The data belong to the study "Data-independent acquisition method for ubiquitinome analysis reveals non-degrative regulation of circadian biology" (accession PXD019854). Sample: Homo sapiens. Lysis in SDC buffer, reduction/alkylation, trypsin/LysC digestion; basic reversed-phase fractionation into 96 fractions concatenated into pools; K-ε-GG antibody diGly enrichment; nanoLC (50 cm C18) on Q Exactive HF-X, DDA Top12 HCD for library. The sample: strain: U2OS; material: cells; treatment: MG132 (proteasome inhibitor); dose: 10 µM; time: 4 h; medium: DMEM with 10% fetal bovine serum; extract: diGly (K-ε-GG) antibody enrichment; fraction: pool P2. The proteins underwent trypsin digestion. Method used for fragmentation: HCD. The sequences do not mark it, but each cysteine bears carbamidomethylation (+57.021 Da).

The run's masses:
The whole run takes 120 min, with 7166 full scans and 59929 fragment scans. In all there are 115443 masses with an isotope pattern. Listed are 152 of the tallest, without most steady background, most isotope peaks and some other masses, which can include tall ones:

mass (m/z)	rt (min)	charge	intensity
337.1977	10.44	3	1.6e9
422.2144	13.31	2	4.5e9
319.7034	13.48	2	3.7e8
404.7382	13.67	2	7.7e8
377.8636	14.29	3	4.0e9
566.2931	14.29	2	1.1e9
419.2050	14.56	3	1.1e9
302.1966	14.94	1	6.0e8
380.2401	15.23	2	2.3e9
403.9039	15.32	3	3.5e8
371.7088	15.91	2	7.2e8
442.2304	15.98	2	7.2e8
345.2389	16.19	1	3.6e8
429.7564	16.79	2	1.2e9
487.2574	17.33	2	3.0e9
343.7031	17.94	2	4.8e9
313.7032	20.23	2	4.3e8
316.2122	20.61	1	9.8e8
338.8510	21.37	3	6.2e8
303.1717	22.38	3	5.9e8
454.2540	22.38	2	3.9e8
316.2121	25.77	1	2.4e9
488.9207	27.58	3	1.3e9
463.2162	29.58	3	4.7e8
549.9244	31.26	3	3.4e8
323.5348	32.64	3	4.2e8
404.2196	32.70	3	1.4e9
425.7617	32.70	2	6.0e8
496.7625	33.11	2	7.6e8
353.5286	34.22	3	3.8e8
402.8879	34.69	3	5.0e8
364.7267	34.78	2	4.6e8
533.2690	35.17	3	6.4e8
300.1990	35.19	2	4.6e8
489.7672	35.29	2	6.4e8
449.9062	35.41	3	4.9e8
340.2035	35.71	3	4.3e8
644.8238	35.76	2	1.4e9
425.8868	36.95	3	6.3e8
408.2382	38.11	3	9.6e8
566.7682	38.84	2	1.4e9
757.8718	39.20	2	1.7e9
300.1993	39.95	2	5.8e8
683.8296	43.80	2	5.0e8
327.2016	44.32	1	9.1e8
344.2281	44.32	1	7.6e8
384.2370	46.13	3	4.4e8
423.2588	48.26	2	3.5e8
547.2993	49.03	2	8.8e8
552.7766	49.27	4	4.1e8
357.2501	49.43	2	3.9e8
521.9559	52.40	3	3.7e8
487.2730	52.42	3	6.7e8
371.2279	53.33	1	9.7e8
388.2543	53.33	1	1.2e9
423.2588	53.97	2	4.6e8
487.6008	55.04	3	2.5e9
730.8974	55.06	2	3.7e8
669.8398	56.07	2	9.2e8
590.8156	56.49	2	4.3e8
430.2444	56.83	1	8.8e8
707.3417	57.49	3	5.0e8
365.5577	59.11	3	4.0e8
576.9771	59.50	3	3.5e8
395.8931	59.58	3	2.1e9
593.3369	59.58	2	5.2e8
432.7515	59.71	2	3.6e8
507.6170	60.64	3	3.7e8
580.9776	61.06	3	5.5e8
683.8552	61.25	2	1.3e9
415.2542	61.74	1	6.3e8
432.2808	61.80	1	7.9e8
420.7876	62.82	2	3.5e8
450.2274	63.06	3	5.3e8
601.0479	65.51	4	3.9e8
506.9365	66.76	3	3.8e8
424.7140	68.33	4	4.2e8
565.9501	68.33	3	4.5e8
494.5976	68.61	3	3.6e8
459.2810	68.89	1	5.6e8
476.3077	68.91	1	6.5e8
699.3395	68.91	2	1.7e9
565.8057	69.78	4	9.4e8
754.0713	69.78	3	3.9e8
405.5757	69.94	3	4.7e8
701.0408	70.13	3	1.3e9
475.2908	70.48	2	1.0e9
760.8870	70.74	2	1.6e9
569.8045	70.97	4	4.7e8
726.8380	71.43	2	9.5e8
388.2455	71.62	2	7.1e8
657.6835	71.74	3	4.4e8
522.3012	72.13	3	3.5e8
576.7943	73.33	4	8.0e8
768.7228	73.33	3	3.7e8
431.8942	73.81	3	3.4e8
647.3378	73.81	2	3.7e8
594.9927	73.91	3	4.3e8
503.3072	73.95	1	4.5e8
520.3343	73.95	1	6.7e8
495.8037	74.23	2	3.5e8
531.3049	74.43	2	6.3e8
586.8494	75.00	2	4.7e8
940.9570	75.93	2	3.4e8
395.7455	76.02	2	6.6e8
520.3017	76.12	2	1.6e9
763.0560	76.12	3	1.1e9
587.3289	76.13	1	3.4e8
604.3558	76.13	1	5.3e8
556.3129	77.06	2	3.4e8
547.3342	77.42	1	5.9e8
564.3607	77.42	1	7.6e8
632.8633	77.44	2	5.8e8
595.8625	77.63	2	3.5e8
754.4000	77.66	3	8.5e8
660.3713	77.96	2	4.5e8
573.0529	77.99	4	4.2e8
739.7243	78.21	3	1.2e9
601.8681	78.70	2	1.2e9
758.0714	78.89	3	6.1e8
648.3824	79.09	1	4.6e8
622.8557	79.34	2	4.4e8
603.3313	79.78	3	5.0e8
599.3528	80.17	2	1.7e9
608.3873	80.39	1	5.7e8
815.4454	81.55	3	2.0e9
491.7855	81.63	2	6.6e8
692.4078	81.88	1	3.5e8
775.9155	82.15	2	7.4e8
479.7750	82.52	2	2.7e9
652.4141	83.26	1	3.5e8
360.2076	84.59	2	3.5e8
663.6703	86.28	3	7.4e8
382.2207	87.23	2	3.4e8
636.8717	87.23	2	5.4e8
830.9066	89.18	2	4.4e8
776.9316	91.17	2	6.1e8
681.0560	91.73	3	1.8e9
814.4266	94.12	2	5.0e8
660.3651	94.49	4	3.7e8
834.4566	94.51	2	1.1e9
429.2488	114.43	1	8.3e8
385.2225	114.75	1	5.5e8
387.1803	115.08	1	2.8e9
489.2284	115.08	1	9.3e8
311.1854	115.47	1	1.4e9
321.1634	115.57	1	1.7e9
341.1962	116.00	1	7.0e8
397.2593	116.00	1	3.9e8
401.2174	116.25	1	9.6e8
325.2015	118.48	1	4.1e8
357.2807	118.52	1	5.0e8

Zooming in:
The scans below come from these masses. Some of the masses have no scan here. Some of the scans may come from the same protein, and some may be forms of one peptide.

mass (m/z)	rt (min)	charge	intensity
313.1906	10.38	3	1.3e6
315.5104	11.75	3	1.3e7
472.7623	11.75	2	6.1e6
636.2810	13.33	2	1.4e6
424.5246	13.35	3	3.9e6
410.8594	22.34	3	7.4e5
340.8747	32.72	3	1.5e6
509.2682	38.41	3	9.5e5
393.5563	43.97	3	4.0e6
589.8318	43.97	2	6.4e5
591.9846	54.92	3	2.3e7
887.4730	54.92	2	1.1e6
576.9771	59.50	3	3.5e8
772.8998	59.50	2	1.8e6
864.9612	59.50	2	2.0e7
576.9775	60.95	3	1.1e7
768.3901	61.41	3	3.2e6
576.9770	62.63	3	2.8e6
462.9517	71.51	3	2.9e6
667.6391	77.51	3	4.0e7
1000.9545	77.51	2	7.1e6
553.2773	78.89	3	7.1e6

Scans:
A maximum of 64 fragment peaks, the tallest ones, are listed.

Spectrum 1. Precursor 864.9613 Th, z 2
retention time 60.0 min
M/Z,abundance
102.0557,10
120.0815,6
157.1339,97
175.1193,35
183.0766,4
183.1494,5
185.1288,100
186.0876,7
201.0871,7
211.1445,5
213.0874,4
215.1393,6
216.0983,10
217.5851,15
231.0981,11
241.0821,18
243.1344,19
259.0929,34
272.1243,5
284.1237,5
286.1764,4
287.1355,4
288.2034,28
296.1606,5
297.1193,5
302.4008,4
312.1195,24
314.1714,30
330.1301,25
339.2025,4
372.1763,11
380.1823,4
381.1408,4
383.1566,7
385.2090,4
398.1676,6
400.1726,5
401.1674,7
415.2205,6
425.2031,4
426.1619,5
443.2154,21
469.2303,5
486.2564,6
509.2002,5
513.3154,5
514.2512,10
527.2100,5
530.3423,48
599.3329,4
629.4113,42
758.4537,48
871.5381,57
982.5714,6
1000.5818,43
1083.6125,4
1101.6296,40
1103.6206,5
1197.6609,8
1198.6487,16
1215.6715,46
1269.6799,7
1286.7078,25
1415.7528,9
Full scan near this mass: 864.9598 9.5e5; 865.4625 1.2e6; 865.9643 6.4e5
Fragment matches: 175.1193 y1, 288.2034 y2, 530.3423 y3, 629.4113 y4, 758.4537 y5, 871.5381 y6, 1000.5818 y7, 1101.6296 y8, 1215.6715 y9, 1286.7078 y10, 1415.7528 y11, 185.1288 b2, 314.1714 b3, 443.2154 b4, 514.2512 b5, 513.3154 y3-17, 982.5714 y7-18, 1083.6125 y8-18, 1197.6609 y9-18, 1198.6487 y9-17, 599.3329 y9-18(2+), 1269.6799 y10-17, 296.1606 b3-18, 425.2031 b4-18, 157.1339 a2, 286.1764 a3, 415.2205 a4, 486.2564 a5, 183.0766 EA-18 internal, 186.0876 AN internal, 201.0871 EA internal, 213.0874 TE-18 internal, 215.1393 LE-28 internal, 216.0983 NT internal, 231.0981 TE internal, 241.0821 EE-18 internal, 243.1344 LE internal, 259.0929 EE internal, 287.1355 ANT internal, 312.1195 EEA-18 internal, 330.1301 EEA internal, 372.1763 LEE internal, 102.0557 immonium E
Leading candidate: ALEEANTELEVK[+114.0429]IR
Posterior probability: 99%
Other candidates: none in contention
Protein: Keratin, type I cytoskeletal 17 (KRT17, Q04695) (or a close relative), a common contaminant

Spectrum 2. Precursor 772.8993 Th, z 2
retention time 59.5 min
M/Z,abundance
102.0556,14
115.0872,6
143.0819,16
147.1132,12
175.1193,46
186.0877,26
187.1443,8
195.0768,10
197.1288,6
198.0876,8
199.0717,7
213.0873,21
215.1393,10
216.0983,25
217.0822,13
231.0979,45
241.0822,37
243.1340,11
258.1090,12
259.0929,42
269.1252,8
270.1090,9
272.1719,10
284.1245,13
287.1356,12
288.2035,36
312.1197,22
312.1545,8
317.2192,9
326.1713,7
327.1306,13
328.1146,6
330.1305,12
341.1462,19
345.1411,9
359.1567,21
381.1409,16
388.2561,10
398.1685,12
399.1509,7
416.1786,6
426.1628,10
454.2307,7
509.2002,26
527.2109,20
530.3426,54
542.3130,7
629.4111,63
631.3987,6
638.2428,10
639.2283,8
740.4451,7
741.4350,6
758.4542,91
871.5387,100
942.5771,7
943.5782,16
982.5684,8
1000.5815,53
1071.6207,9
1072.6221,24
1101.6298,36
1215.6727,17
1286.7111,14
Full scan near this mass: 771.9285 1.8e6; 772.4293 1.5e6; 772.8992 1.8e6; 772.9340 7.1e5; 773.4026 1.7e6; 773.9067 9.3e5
Against scan 1, this peptide measures about 184.12 Da lighter. The two peak together, so the shorter may have broken off the longer in the ion source. Shared peaks include that scan's y3, y4, y5, y6, y7, y8, y9 and y10. Shifted by that mass: scan 1's b4 to 259.0929 (b2 here), b5 to 330.1305 (b3 here).
Fragment matches: 175.1193 y1, 288.2035 y2, 530.3426 y3, 629.4111 y4, 758.4542 y5, 871.5387 y6, 1000.5815 y7, 1101.6298 y8, 1215.6727 y9, 1286.7111 y10, 259.0929 b2, 330.1305 b3, 740.4451 y5-18, 982.5684 y7-18, 542.3130 y8-18(2+), 241.0822 b2-18, 312.1197 b3-18, 426.1628 b4-18, 527.2109 b5-18, 102.0556 a1, 231.0979 a2, 186.0877 AN internal, 198.0876 NT-18 internal, 215.1393 EL-28 internal, 216.0983 NT internal, 243.1340 EL internal, 269.1252 ANT-18 internal, 287.1356 ANT internal, 327.1306 NTE-18 internal, 345.1411 NTE internal, 416.1786 EANT internal
Leading candidate: EEANTELEVK[+114.0429]IR
Posterior probability: 99%
Other candidates: none in contention
Protein: Keratin, type I cytoskeletal 17 (KRT17, Q04695) (or a close relative), a common contaminant

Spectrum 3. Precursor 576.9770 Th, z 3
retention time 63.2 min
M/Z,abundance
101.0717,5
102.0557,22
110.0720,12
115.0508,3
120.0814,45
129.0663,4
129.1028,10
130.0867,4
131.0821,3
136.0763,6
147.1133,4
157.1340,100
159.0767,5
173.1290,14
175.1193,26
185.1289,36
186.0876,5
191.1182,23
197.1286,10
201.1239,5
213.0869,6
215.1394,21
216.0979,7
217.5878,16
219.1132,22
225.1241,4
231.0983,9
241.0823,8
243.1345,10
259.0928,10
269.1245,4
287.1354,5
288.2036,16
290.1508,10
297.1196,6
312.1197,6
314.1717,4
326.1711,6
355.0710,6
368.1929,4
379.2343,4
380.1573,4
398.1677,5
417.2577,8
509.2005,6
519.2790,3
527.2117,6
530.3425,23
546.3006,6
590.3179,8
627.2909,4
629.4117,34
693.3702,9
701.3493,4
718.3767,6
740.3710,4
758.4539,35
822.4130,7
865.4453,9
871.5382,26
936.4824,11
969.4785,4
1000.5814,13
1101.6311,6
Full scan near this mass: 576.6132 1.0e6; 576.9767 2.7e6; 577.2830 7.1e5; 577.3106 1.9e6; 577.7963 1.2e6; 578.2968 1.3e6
Same neutral mass as scan 1, at another charge, but 3 min later. Recurring here: scan 1's y1, y2, y3, y4, y5, y6, y7 and y8.
Fragment matches: 175.1193 y1, 288.2036 y2, 530.3425 y3, 629.4117 y4, 758.4539 y5, 871.5382 y6, 1000.5814 y7, 1101.6311 y8, 185.1289 b2, 314.1717 b3, 157.1340 a2, 186.0876 AN internal, 213.0869 TE-18 internal, 215.1394 LE-28 internal, 216.0979 NT internal, 225.1241 LE-18 internal, 231.0983 TE internal, 241.0823 EE-18 internal, 243.1345 LE internal, 259.0928 EE internal, 269.1245 ANT-18 internal, 287.1354 ANT internal, 102.0557 immonium E
Leading candidate: ALEEANTELEVK[+114.0429]IR
Posterior probability: 99%
Other candidates: none in contention
Protein: Keratin, type I cytoskeletal 17 (KRT17, Q04695) (or a close relative), a common contaminant

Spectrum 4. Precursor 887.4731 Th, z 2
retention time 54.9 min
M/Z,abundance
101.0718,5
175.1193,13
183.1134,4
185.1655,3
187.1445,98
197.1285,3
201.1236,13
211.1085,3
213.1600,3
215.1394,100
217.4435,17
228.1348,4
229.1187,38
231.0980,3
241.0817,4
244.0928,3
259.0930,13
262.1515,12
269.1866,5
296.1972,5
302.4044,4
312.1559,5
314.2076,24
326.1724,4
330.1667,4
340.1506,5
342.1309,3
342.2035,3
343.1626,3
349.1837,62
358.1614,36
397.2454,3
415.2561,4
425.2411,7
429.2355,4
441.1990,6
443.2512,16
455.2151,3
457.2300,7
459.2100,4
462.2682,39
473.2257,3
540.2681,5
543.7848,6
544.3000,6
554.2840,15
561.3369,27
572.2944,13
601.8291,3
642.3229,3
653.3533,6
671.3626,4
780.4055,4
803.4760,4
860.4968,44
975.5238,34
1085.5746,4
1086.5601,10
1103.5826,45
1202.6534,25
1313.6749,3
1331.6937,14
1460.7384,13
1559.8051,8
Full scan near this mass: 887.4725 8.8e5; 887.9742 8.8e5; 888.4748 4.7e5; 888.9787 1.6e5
Fragment matches: 175.1193 y1, 262.1515 y2, 349.1837 y3, 462.2682 y4, 561.3369 y5, 803.4760 y6, 860.4968 y7, 975.5238 y8, 1103.5826 y9, 1202.6534 y10, 601.8291 y10(2+), 1331.6937 y11, 1460.7384 y12, 1559.8051 y13, 780.4055 y13(2+), 215.1394 b2, 314.2076 b3, 443.2512 b4, 572.2944 b5, 671.3626 b6, 1085.5746 y9-18, 1086.5601 y9-17, 543.7848 y9-17(2+), 1313.6749 y11-18, 197.1285 b2-18, 296.1972 b3-18, 425.2411 b4-18, 554.2840 b5-18, 653.3533 b6-18, 187.1445 a2, 415.2561 a4, 544.3000 a5, 183.1134 IS-18 internal, 185.1655 IV-28 internal, 201.1236 IS internal, 211.1085 VE-18 internal, 213.1600 IV internal, 228.1348 VQ internal, 229.1187 VE internal, 231.0980 EE-28 internal, 241.0817 EE-18 internal, 244.0928 QD internal, 259.0930 EE internal, 340.1506 VEE-18 internal, 342.2035 IVE internal, 343.1626 VQD internal, 358.1614 VEE internal, 457.2300 VEEV internal, 101.0718 immonium Q
Leading candidate: TIVEEVQDGK[+114.0429]VISSR
Posterior probability: 99%
Other candidates: none in contention
Protein: Keratin, type I cytoskeletal 17 (KRT17, Q04695) (or a close relative), a common contaminant

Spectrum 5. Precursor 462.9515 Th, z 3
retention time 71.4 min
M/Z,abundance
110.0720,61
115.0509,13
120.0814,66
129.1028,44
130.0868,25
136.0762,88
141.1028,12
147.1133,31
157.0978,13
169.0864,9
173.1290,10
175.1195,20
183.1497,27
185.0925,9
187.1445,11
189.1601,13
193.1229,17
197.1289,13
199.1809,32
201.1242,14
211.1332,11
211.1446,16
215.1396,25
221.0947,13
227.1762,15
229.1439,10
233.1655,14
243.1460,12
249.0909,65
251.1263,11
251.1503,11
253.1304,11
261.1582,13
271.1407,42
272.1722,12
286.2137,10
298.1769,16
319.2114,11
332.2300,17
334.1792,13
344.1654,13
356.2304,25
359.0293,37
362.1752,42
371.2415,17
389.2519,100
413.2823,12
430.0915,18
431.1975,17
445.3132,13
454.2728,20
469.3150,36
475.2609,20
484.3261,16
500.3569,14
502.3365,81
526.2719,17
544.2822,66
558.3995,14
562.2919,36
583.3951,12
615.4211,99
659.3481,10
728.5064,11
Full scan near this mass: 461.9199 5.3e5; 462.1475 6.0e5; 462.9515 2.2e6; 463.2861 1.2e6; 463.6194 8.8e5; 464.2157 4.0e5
Fragment matches: 147.1133 y1, 389.2519 y2, 502.3365 y3, 615.4211 y4, 728.5064 y5, 413.2823 y6(2+), 249.0909 b2, 362.1752 b3, 475.2609 b4, 562.2919 b5, 659.3481 b6, 129.1028 y1-18, 130.0868 y1-17, 371.2415 y2-18, 484.3261 y3-18, 185.0925 b2-64, 298.1769 b3-64, 344.1654 b3-18, 544.2822 b5-18, 221.0947 a2, 334.1792 a3, 469.3150 ILK[+114.0429] internal
Leading candidate: M[+15.9949]TLISPIILK[+114.0429]K
Posterior probability: 99%
Other candidates: none in contention
Protein: Lysine-specific demethylase 4B (KDM4B, O94953)

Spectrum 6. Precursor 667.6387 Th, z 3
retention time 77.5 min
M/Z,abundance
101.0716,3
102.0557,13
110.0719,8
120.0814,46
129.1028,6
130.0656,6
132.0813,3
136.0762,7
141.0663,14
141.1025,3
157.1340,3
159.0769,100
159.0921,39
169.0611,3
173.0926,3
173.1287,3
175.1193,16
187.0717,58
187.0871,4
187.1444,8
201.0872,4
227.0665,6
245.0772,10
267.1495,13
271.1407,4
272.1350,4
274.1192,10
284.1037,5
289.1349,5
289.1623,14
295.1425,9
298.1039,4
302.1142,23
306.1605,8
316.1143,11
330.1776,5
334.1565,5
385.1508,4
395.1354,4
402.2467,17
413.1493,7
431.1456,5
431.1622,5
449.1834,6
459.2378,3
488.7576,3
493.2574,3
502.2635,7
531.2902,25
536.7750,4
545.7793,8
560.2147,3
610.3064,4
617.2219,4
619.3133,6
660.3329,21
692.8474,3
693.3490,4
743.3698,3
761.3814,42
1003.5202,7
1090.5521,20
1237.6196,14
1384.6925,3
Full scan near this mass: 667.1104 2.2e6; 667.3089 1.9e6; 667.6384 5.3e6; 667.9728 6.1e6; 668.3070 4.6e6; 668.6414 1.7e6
Fragment matches: 175.1193 y1, 289.1623 y2, 402.2467 y3, 531.2902 y4, 660.3329 y5, 761.3814 y6, 1003.5202 y7, 502.2635 y7(2+), 1090.5521 y8, 545.7793 y8(2+), 1237.6196 y9, 619.3133 y9(2+), 1384.6925 y10, 692.8474 y10(2+), 187.0717 b2, 316.1143 b3, 431.1456 b4, 617.2219 b5, 272.1350 y2-17, 743.3698 y6-18, 493.2574 y7-18(2+), 536.7750 y8-18(2+), 610.3064 y9-18(2+), 169.0611 b2-18, 298.1039 b3-18, 159.0769 a2, 173.0926 AE-28 internal, 201.0872 AE internal, 227.0665 ED-18 internal, 245.0772 ED internal, 267.1495 FF-28 internal, 274.1192 DW-28 internal, 295.1425 FF internal, 302.1142 DW internal, 306.1605 WF-28 internal, 330.1776 SK[+114.0429] internal, 334.1565 WF internal, 449.1834 DWF internal, 102.0557 immonium E, 120.0814 immonium F, 159.0921 immonium W, 693.3490 y10(2+) M+1
Leading candidate: DAEDWFFSK[+114.0429]TEELNR
Posterior probability: 99%
Other candidates: none in contention
Protein: Keratin, type I cytoskeletal 17 (KRT17, Q04695) (or a close relative), a common contaminant

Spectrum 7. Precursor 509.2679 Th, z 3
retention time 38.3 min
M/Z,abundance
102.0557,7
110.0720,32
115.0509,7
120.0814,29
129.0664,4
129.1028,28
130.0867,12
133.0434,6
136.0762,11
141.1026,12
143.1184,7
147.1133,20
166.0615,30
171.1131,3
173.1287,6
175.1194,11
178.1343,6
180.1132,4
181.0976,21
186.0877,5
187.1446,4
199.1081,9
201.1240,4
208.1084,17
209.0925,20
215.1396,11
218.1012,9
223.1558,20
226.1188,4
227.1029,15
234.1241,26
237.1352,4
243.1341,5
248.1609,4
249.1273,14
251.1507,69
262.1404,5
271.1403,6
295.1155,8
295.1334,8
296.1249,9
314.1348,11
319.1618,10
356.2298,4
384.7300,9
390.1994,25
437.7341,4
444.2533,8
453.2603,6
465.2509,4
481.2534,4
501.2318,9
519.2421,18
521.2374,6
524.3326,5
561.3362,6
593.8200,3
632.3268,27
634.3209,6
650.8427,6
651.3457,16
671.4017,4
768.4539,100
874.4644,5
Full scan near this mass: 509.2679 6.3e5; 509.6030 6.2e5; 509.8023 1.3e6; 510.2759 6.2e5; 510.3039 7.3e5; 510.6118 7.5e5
Fragment matches: 147.1133 y1, 262.1404 y2, 319.1618 y3, 390.1994 y4, 519.2421 y5, 632.3268 y6, 874.4644 y7, 437.7341 y7(2+), 650.8427 y11(2+), 226.1188 b2, 129.1028 y1-18, 130.0867 y1-17, 501.2318 y5-18, 208.1084 b2-18, 209.0925 b2-17, 521.2374 b5-18, 634.3209 b6-18, 296.1249 PES-18 internal, 314.1348 PES internal, 102.0557 immonium E
Leading candidate: QPPESLK[+114.0429]LEAGDK
Posterior probability: 99%
Other candidates: none in contention
Protein: NADH dehydrogenase [ubiquinone] iron-sulfur protein 3, mitochondrial (NDUFS3, O75489)

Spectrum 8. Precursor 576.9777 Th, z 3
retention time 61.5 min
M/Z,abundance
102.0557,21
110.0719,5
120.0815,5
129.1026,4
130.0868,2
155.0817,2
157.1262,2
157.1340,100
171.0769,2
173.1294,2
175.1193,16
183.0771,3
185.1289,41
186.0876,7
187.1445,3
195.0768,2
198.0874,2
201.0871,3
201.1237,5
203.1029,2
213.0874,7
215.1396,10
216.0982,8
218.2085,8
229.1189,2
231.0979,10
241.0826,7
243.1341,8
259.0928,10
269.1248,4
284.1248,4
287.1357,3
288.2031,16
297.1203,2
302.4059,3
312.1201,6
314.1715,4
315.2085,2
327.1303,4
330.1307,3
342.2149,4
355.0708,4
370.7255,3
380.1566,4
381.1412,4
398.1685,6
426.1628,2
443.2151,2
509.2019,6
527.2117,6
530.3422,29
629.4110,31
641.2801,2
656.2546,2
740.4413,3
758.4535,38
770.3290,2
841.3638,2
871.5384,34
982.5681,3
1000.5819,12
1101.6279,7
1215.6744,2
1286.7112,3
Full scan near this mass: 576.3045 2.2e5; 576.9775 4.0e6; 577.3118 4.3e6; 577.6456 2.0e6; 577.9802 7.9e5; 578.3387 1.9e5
The same precursor as scan 3, but 2 min earlier. Recurring here: scan 3's y1, y2, y3, y4, y5, y6, y7 and y8.
Fragment matches: 175.1193 y1, 288.2031 y2, 530.3422 y3, 629.4110 y4, 315.2085 y4(2+), 758.4535 y5, 871.5384 y6, 1000.5819 y7, 1101.6279 y8, 1215.6744 y9, 1286.7112 y10, 185.1289 b2, 314.1715 b3, 443.2151 b4, 740.4413 y5-18, 370.7255 y5-18(2+), 982.5681 y7-18, 841.3638 b8-17, 157.1340 a2, 183.0771 EA-18 internal, 186.0876 AN internal, 198.0874 NT-18 internal, 201.0871 EA internal, 201.1237 EV-28 internal, 203.1029 TE-28 internal, 213.0874 TE-18 internal, 215.1396 LE-28 internal, 216.0982 NT internal, 229.1189 EV internal, 231.0979 TE internal, 241.0826 EE-18 internal, 243.1341 LE internal, 259.0928 EE internal, 269.1248 ANT-18 internal, 287.1357 ANT internal, 312.1201 EEA-18 internal, 330.1307 EEA internal, 342.2149 VK[+114.0429] internal, 102.0557 immonium E
Leading candidate: ALEEANTELEVK[+114.0429]IR
Posterior probability: 99%
Other candidates: none in contention
Protein: Keratin, type I cytoskeletal 17 (KRT17, Q04695) (or a close relative), a common contaminant

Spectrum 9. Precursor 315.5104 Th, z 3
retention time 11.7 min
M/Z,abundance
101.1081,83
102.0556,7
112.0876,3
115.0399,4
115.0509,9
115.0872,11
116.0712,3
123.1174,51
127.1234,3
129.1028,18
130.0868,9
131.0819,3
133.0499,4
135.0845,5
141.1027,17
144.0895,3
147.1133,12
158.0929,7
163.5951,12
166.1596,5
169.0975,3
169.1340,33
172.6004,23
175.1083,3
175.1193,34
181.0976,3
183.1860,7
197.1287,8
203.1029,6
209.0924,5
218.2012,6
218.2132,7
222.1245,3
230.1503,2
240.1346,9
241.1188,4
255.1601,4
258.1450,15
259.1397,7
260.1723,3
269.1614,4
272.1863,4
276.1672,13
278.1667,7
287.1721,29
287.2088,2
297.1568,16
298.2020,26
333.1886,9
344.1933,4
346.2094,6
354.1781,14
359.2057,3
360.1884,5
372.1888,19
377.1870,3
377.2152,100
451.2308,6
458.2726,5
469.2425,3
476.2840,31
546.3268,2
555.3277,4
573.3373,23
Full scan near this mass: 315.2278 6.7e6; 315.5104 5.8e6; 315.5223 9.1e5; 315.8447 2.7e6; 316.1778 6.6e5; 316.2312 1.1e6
Fragment matches: 175.1193 y1, 276.1672 y2, 377.2152 y3, 476.2840 y4, 573.3373 y5, 287.1721 y5(2+), 372.1888 b2, 469.2425 b3, 158.0929 y1-17, 259.1397 y2-17, 359.2057 y3-18, 360.1884 y3-17, 458.2726 y4-18, 555.3277 y5-18, 278.1667 y5-18(2+), 354.1781 b2-18, 451.2308 b3-18, 344.1933 a2, 169.1340 PV-28 internal, 175.1083 TT-28 internal, 197.1287 PV internal, 203.1029 TT internal, 102.0556 immonium E, 112.0876 immonium R-17
Leading candidate: K[+114.0429]EPVTTR
Posterior probability: 99%
Other candidates: none in contention
Protein: Keratin, type I cytoskeletal 17 (KRT17, Q04695) (or a close relative), a common contaminant

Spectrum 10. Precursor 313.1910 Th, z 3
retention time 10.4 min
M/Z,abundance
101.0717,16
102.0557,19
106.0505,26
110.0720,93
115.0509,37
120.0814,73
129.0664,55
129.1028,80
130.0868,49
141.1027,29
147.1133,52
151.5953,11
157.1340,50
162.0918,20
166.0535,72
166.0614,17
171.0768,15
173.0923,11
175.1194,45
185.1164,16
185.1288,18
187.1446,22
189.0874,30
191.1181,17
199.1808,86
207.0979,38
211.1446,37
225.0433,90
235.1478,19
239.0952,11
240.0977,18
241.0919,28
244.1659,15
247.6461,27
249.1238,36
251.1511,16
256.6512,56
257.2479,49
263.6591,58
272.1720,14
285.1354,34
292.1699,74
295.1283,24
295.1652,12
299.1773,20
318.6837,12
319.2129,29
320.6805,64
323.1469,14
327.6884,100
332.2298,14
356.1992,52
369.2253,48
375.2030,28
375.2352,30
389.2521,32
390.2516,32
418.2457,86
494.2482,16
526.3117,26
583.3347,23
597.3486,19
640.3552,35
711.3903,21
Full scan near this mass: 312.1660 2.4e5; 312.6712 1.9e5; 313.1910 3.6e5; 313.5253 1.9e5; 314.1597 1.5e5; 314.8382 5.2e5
Fragment matches: 147.1133 y1, 389.2521 y2, 526.3117 y3, 263.6591 y3(2+), 583.3347 y4, 292.1699 y4(2+), 640.3552 y5, 320.6805 y5(2+), 711.3903 y6, 356.1992 y6(2+), 129.1028 y1-18, 130.0868 y1-17, 199.1808 a2, 323.1469 AGGH internal, 494.2482 GGHK[+114.0429] internal, 110.0720 immonium H
Leading candidate: LLAGGHK[+114.0429]K
Posterior probability: 99%
Other candidates: none in contention
Protein: N-alpha-acetyltransferase 35, NatC auxiliary subunit (NAA35, Q5VZE5)

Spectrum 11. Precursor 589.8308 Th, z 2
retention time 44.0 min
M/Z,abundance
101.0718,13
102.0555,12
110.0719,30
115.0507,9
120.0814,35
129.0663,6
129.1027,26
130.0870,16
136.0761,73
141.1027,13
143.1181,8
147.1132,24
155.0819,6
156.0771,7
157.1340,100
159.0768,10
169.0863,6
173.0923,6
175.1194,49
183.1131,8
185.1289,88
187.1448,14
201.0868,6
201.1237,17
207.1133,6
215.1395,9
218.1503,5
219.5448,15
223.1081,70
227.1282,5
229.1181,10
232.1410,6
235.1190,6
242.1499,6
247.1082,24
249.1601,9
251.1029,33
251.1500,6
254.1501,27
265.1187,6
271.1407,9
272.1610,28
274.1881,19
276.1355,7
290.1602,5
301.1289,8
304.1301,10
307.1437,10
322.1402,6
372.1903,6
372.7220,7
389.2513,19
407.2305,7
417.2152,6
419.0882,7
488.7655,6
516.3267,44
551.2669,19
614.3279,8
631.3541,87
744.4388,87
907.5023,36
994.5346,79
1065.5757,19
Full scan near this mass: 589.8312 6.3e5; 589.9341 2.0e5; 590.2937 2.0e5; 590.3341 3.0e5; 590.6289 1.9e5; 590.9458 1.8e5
Fragment matches: 175.1194 y1, 274.1881 y2, 516.3267 y3, 631.3541 y4, 744.4388 y5, 372.7220 y5(2+), 907.5023 y6, 994.5346 y7, 1065.5757 y8, 185.1289 b2, 272.1610 b3, 614.3279 y4-17, 488.7655 y7-18(2+), 254.1501 b3-18, 417.2152 b4-18, 157.1340 a2, 159.0768 AS internal, 201.1237 LD-28 internal, 223.1081 SY-28 internal, 229.1181 LD internal, 251.1029 SY internal, 304.1301 ASY-18 internal, 322.1402 ASY internal, 136.0761 immonium Y
Leading candidate: LASYLDK[+114.0429]VR
Posterior probability: 99%
Other candidates: none in contention
Protein: Keratin, type I cytoskeletal 17 (KRT17, Q04695) (or a close relative), a common contaminant

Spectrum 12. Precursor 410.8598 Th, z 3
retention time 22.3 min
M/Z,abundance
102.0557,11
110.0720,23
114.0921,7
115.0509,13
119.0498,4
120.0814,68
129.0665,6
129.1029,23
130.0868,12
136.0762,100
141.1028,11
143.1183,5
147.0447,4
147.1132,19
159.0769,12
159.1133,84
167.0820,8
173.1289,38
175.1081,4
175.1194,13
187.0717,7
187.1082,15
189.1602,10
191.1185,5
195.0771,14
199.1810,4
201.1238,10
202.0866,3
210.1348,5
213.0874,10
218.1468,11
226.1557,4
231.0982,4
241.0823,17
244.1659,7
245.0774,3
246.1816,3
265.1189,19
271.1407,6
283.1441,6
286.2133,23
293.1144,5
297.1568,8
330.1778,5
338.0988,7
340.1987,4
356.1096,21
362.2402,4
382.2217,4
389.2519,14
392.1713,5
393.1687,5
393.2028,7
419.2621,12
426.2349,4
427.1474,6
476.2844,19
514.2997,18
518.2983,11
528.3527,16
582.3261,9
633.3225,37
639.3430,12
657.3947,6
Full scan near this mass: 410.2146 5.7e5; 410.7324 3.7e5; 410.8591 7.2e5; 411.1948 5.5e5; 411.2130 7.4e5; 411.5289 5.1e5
Fragment matches: 147.1132 y1, 389.2519 y2, 476.2844 y3, 639.3430 y4, 129.1029 y1-18, 130.0868 y1-17, 241.0823 b2-18, 356.1096 b3-18, 427.1474 b4-18, 102.0557 a1, 231.0982 a2, 120.0814 immonium F, 136.0762 immonium Y
Leading candidate: EEDAFYSK[+114.0429]K
Posterior probability: 80%
Other candidates: none in contention
Protein: Nuclear pore complex protein Nup50 (NUP50, Q9UKX7), if the peptide is right

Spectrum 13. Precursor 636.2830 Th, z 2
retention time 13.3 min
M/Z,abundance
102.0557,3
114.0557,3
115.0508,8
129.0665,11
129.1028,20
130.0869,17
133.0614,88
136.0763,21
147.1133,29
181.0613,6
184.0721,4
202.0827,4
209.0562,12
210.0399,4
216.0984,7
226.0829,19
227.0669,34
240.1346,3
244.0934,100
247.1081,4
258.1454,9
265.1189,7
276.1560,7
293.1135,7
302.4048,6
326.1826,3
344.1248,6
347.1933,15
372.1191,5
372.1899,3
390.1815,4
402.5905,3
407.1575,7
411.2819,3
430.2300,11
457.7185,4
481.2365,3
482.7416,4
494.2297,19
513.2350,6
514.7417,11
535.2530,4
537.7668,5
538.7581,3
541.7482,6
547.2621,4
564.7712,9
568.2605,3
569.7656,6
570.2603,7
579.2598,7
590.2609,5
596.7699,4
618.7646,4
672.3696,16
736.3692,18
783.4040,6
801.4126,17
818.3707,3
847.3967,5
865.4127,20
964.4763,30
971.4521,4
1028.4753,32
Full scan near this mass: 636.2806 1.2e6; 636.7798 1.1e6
Fragment matches: 147.1133 y1, 276.1560 y2, 347.1933 y3, 494.2297 y4, 736.3692 y5, 865.4127 y6, 1028.4753 y7, 514.7417 y7(2+), 244.0934 b2, 407.1575 b3, 129.1028 y1-18, 130.0869 y1-17, 258.1454 y2-18, 430.2300 y4-64, 672.3696 y5-64, 801.4126 y6-64, 847.3967 y6-18, 964.4763 y7-64, 482.7416 y7-64(2+), 569.7656 y8-18(2+), 570.2603 y8-17(2+), 226.0829 b2-18, 227.0669 b2-17, 216.0984 a2, 265.1189 YE-28 internal, 293.1135 YE internal, 372.1899 EK[+114.0429] internal, 390.1815 K[+114.0429]M[+15.9949] internal, 535.2530 YEK[+114.0429] internal, 590.2609 EK[+114.0429]M[+15.9949]A internal, 102.0557 immonium E, 136.0763 immonium Y
Leading candidate: DQYEK[+114.0429]M[+15.9949]AEK
Posterior probability: 99%
Other candidates: none in contention
Protein: Keratin, type I cytoskeletal 17 (KRT17, Q04695) (or a close relative), a common contaminant

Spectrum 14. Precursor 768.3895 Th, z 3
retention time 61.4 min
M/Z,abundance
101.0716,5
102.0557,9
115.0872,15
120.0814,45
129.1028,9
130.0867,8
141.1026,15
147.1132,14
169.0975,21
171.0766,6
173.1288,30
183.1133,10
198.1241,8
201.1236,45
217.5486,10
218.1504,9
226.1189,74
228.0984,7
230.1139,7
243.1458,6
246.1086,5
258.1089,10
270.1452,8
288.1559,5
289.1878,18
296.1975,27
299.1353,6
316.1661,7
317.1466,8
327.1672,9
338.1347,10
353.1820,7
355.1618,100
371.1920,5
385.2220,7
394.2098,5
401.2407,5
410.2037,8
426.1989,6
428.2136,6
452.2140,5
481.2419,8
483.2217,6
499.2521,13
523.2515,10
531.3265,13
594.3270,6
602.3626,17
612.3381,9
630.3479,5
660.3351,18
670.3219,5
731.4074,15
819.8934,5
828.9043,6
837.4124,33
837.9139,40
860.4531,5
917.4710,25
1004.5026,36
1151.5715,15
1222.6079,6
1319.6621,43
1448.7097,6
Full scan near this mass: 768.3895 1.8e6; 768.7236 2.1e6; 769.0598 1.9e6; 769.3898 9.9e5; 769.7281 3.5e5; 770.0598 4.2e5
Fragment matches: 147.1132 y1, 218.1504 y2, 289.1878 y3, 531.3265 y4, 602.3626 y5, 731.4074 y6, 860.4531 y7, 917.4710 y8, 1004.5026 y9, 1151.5715 y10, 1222.6079 y11, 1319.6621 y12, 660.3351 y12(2+), 1448.7097 y13, 837.4124 y15(2+), 201.1236 b2, 401.2407 b4, 630.3479 b7, 129.1028 y1-18, 130.0867 y1-17, 828.9043 y15-17(2+), 183.1133 b2-18, 296.1975 b3-18, 612.3381 b7-18, 173.1288 a2, 141.1026 AP-28 internal, 169.0975 AP internal, 198.1241 PQ-28 internal, 226.1189 PQ internal, 228.0984 STG-18 internal, 230.1139 TGA internal, 246.1086 STG internal, 258.1089 QE internal, 270.1452 SLS-18 internal, 288.1559 SLS internal, 316.1661 PAF internal, 317.1466 STGA internal, 327.1672 TGAP internal, 355.1618 PQE internal, 385.2220 AK[+114.0429]A internal, 426.1989 APQE internal, 452.2140 PQEP internal, 523.2515 PQEPA internal, 670.3219 PQEPAF internal, 101.0716 immonium Q, 102.0557 immonium E, 120.0814 immonium F, 837.9139 y15(2+) M+1
Leading candidate: LSLSTGAPQEPAFSGEEAK[+114.0429]AAK
Posterior probability: 99%
Other candidates: none in contention
Protein: Lysine-specific demethylase 4B (KDM4B, O94953)

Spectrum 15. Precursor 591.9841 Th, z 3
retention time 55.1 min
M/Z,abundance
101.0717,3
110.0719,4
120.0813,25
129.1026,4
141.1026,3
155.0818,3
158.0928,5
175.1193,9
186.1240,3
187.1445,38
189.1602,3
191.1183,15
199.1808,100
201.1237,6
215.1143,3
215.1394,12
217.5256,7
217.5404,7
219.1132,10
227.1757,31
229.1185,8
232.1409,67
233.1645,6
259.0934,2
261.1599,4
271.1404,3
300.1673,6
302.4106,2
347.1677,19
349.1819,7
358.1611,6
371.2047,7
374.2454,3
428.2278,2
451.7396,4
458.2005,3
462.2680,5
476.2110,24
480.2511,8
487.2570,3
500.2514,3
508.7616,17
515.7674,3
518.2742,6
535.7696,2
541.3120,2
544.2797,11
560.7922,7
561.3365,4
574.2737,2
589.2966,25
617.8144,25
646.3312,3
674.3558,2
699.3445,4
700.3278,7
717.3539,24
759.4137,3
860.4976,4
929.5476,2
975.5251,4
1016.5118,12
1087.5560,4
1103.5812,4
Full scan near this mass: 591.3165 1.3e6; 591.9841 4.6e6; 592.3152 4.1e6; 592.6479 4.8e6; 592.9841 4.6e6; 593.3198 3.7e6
Same neutral mass as scan 4, in a different charge state and at about the same time. The peaks in common include scan 4's b2, y1, y3, y4, y5, y7, y8 and y9.
Fragment matches: 175.1193 y1, 349.1819 y3, 462.2680 y4, 561.3365 y5, 860.4976 y7, 975.5251 y8, 1103.5812 y9, 215.1394 b2, 158.0928 y1-17, 187.1445 a2, 101.0717 immonium Q
Leading candidate: TIVEEVQDGK[+114.0429]VISSR
Posterior probability: 90%
Other candidates: none in contention
Protein: Keratin, type I cytoskeletal 17 (KRT17, Q04695) (or a close relative), a common contaminant

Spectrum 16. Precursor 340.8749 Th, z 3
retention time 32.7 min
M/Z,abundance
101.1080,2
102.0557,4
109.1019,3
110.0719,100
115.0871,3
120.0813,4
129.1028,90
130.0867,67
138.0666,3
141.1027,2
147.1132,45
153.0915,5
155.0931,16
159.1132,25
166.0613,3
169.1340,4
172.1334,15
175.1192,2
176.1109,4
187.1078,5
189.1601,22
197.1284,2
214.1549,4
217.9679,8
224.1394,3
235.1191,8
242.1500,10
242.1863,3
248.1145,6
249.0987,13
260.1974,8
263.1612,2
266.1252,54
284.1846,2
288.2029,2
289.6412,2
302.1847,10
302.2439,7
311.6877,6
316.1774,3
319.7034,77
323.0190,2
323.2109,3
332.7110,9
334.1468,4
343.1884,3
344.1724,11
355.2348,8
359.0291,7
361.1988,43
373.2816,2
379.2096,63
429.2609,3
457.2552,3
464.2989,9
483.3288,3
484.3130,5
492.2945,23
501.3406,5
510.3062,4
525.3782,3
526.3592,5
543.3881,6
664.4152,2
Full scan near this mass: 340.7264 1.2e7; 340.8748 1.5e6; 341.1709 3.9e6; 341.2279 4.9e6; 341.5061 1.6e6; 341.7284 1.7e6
Fragment matches: -
Leading candidate: no confident match

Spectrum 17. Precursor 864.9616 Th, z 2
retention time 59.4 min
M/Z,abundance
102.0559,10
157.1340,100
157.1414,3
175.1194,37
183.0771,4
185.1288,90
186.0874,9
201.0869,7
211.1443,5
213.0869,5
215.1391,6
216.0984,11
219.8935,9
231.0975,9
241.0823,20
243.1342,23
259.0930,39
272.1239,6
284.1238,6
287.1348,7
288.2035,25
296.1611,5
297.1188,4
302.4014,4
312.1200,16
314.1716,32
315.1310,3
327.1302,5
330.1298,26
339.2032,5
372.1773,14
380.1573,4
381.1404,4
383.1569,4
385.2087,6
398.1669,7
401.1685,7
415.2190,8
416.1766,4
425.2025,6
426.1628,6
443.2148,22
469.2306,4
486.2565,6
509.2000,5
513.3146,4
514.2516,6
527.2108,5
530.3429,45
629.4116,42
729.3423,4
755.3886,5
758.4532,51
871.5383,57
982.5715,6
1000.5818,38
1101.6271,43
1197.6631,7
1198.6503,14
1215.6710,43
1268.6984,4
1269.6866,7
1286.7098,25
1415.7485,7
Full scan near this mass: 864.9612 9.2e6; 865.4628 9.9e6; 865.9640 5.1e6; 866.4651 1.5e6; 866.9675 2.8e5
The same neutral mass as scan 3, at another charge, but 4 min earlier. The peaks in common include that scan's y1, y2, y3, y4, y5, y6, y7 and y8.
Fragment matches: 175.1194 y1, 288.2035 y2, 530.3429 y3, 629.4116 y4, 758.4532 y5, 871.5383 y6, 1000.5818 y7, 1101.6271 y8, 1215.6710 y9, 1286.7098 y10, 1415.7485 y11, 185.1288 b2, 314.1716 b3, 443.2148 b4, 514.2516 b5, 729.3423 b7, 513.3146 y3-17, 982.5715 y7-18, 1197.6631 y9-18, 1198.6503 y9-17, 1268.6984 y10-18, 1269.6866 y10-17, 296.1611 b3-18, 425.2025 b4-18, 157.1340 a2, 415.2190 a4, 486.2565 a5, 183.0771 EA-18 internal, 186.0874 AN internal, 201.0869 EA internal, 213.0869 TE-18 internal, 215.1391 LE-28 internal, 216.0984 NT internal, 231.0975 TE internal, 241.0823 EE-18 internal, 243.1342 LE internal, 259.0930 EE internal, 287.1348 ANT internal, 297.1188 EAN-18 internal, 312.1200 EEA-18 internal, 315.1310 EAN internal, 330.1298 EEA internal, 372.1773 LEE internal, 416.1766 EANT internal, 102.0559 immonium E
Leading candidate: ALEEANTELEVK[+114.0429]IR
Posterior probability: 99%
Other candidates: none in contention
Protein: Keratin, type I cytoskeletal 17 (KRT17, Q04695) (or a close relative), a common contaminant

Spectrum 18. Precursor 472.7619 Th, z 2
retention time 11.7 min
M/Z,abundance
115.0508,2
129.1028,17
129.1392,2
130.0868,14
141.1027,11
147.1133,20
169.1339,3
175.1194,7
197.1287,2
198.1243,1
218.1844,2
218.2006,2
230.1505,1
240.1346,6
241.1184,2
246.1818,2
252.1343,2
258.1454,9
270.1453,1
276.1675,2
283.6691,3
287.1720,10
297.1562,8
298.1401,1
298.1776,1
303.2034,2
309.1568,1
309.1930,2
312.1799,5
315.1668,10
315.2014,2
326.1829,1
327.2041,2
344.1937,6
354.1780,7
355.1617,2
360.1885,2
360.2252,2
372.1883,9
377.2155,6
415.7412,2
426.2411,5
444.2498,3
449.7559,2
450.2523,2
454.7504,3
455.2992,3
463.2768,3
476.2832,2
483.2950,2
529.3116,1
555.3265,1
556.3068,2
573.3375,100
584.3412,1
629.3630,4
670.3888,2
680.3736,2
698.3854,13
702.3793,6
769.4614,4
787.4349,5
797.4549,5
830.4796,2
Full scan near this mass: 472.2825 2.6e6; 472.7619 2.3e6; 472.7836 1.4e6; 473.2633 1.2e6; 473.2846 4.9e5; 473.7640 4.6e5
The same neutral mass as scan 9, at another charge and at about the same time. Recurring here: that scan's b2, y1, y2, y3, y4, y5 and y5(2+).
Fragment matches: 175.1194 y1, 276.1675 y2, 377.2155 y3, 476.2832 y4, 573.3375 y5, 287.1720 y5(2+), 702.3793 y6, 372.1883 b2, 360.1885 y3-17, 555.3265 y5-18, 556.3068 y5-17, 354.1780 b2-18, 355.1617 b2-17, 344.1937 a2, 169.1339 PV-28 internal, 197.1287 PV internal, 298.1776 PVT internal
Leading candidate: K[+114.0429]EPVTTR
Posterior probability: 99%
Other candidates: none in contention
Protein: Keratin, type I cytoskeletal 17 (KRT17, Q04695) (or a close relative), a common contaminant

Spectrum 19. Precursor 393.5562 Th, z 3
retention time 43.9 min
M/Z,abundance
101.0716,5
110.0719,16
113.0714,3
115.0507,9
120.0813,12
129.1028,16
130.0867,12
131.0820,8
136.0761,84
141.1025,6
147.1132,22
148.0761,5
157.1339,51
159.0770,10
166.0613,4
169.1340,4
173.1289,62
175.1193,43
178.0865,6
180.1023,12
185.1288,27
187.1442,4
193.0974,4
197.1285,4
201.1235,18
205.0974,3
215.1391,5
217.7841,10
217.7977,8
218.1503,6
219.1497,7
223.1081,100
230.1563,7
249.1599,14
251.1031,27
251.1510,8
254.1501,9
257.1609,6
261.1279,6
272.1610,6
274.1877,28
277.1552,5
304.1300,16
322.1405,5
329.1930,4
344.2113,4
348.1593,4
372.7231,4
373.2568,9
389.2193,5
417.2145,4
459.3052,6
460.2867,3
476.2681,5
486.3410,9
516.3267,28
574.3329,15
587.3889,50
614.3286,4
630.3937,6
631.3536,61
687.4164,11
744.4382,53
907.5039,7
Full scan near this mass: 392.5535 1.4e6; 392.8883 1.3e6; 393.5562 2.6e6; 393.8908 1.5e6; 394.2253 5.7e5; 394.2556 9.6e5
The same neutral mass as scan 11, in a different charge state and at about the same time. The peaks in common include that scan's b3, y1, y2, y3, y4, y5, y5(2+) and y6.
Fragment matches: 175.1193 y1, 274.1877 y2, 516.3267 y3, 631.3536 y4, 744.4382 y5, 372.7231 y5(2+), 907.5039 y6, 185.1288 b2, 272.1610 b3, 257.1609 y2-17, 614.3286 y4-17, 254.1501 b3-18, 417.2145 b4-18, 157.1339 a2, 131.0820 AS-28 internal, 159.0770 AS internal, 223.1081 SY-28 internal, 249.1599 YL-28 internal, 251.1031 SY internal, 277.1552 YL internal, 304.1300 ASY-18 internal, 322.1405 ASY internal, 136.0761 immonium Y
Leading candidate: LASYLDK[+114.0429]VR
Posterior probability: 99%
Other candidates: none in contention
Protein: Keratin, type I cytoskeletal 17 (KRT17, Q04695) (or a close relative), a common contaminant

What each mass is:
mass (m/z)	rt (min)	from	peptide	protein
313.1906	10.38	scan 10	LLAGGHK[+114.0429]K	NAA35
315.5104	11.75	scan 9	K[+114.0429]EPVTTR	KRT17 (or a close relative), a contaminant
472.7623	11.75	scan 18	K[+114.0429]EPVTTR	KRT17 (or a close relative), a contaminant
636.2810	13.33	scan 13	DQYEK[+114.0429]M[+15.9949]AEK	KRT17 (or a close relative), a contaminant
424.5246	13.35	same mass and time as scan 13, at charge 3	DQYEK[+114.0429]M[+15.9949]AEK	KRT17 (or a close relative), a contaminant
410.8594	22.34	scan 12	EEDAFYSK[+114.0429]K (uncertain)	NUP50, if the peptide is right
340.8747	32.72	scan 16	no label	-
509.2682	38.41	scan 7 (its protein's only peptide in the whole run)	QPPESLK[+114.0429]LEAGDK	NDUFS3 (rests on one peptide)
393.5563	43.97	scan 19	LASYLDK[+114.0429]VR	KRT17 (or a close relative), a contaminant
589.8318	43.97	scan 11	LASYLDK[+114.0429]VR	KRT17 (or a close relative), a contaminant
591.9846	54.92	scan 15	TIVEEVQDGK[+114.0429]VISSR	KRT17 (or a close relative), a contaminant
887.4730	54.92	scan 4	TIVEEVQDGK[+114.0429]VISSR	KRT17 (or a close relative), a contaminant
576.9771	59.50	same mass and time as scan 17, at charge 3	ALEEANTELEVK[+114.0429]IR	KRT17 (or a close relative), a contaminant
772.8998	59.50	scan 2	EEANTELEVK[+114.0429]IR	KRT17 (or a close relative), a contaminant
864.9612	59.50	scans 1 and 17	ALEEANTELEVK[+114.0429]IR	KRT17 (or a close relative), a contaminant
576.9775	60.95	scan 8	ALEEANTELEVK[+114.0429]IR	KRT17 (or a close relative), a contaminant
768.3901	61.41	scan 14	LSLSTGAPQEPAFSGEEAK[+114.0429]AAK	KDM4B
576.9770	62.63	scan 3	ALEEANTELEVK[+114.0429]IR	KRT17 (or a close relative), a contaminant
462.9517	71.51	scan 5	M[+15.9949]TLISPIILK[+114.0429]K	KDM4B
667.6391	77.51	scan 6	DAEDWFFSK[+114.0429]TEELNR	KRT17 (or a close relative), a contaminant
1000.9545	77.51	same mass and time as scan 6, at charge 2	DAEDWFFSK[+114.0429]TEELNR	KRT17 (or a close relative), a contaminant
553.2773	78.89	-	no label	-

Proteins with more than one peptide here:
- Scans 1, 2, 3, 4, 6, 8, 9, 11, 13, 15, 17, 18 and 19: 7 peptides of Keratin, type I cytoskeletal 17 (KRT17, Q04695), a common contaminant. These scans cover residues 95-117, 258-266, 270-284, 400-406 and 410-424 of its 432 residues. 2 of the peptides could also come from a close relative.
- Scans 5 and 14: 2 peptides of Lysine-specific demethylase 4B (KDM4B, O94953). These scans cover residues 243-253 and 1038-1059 of its 1096 residues.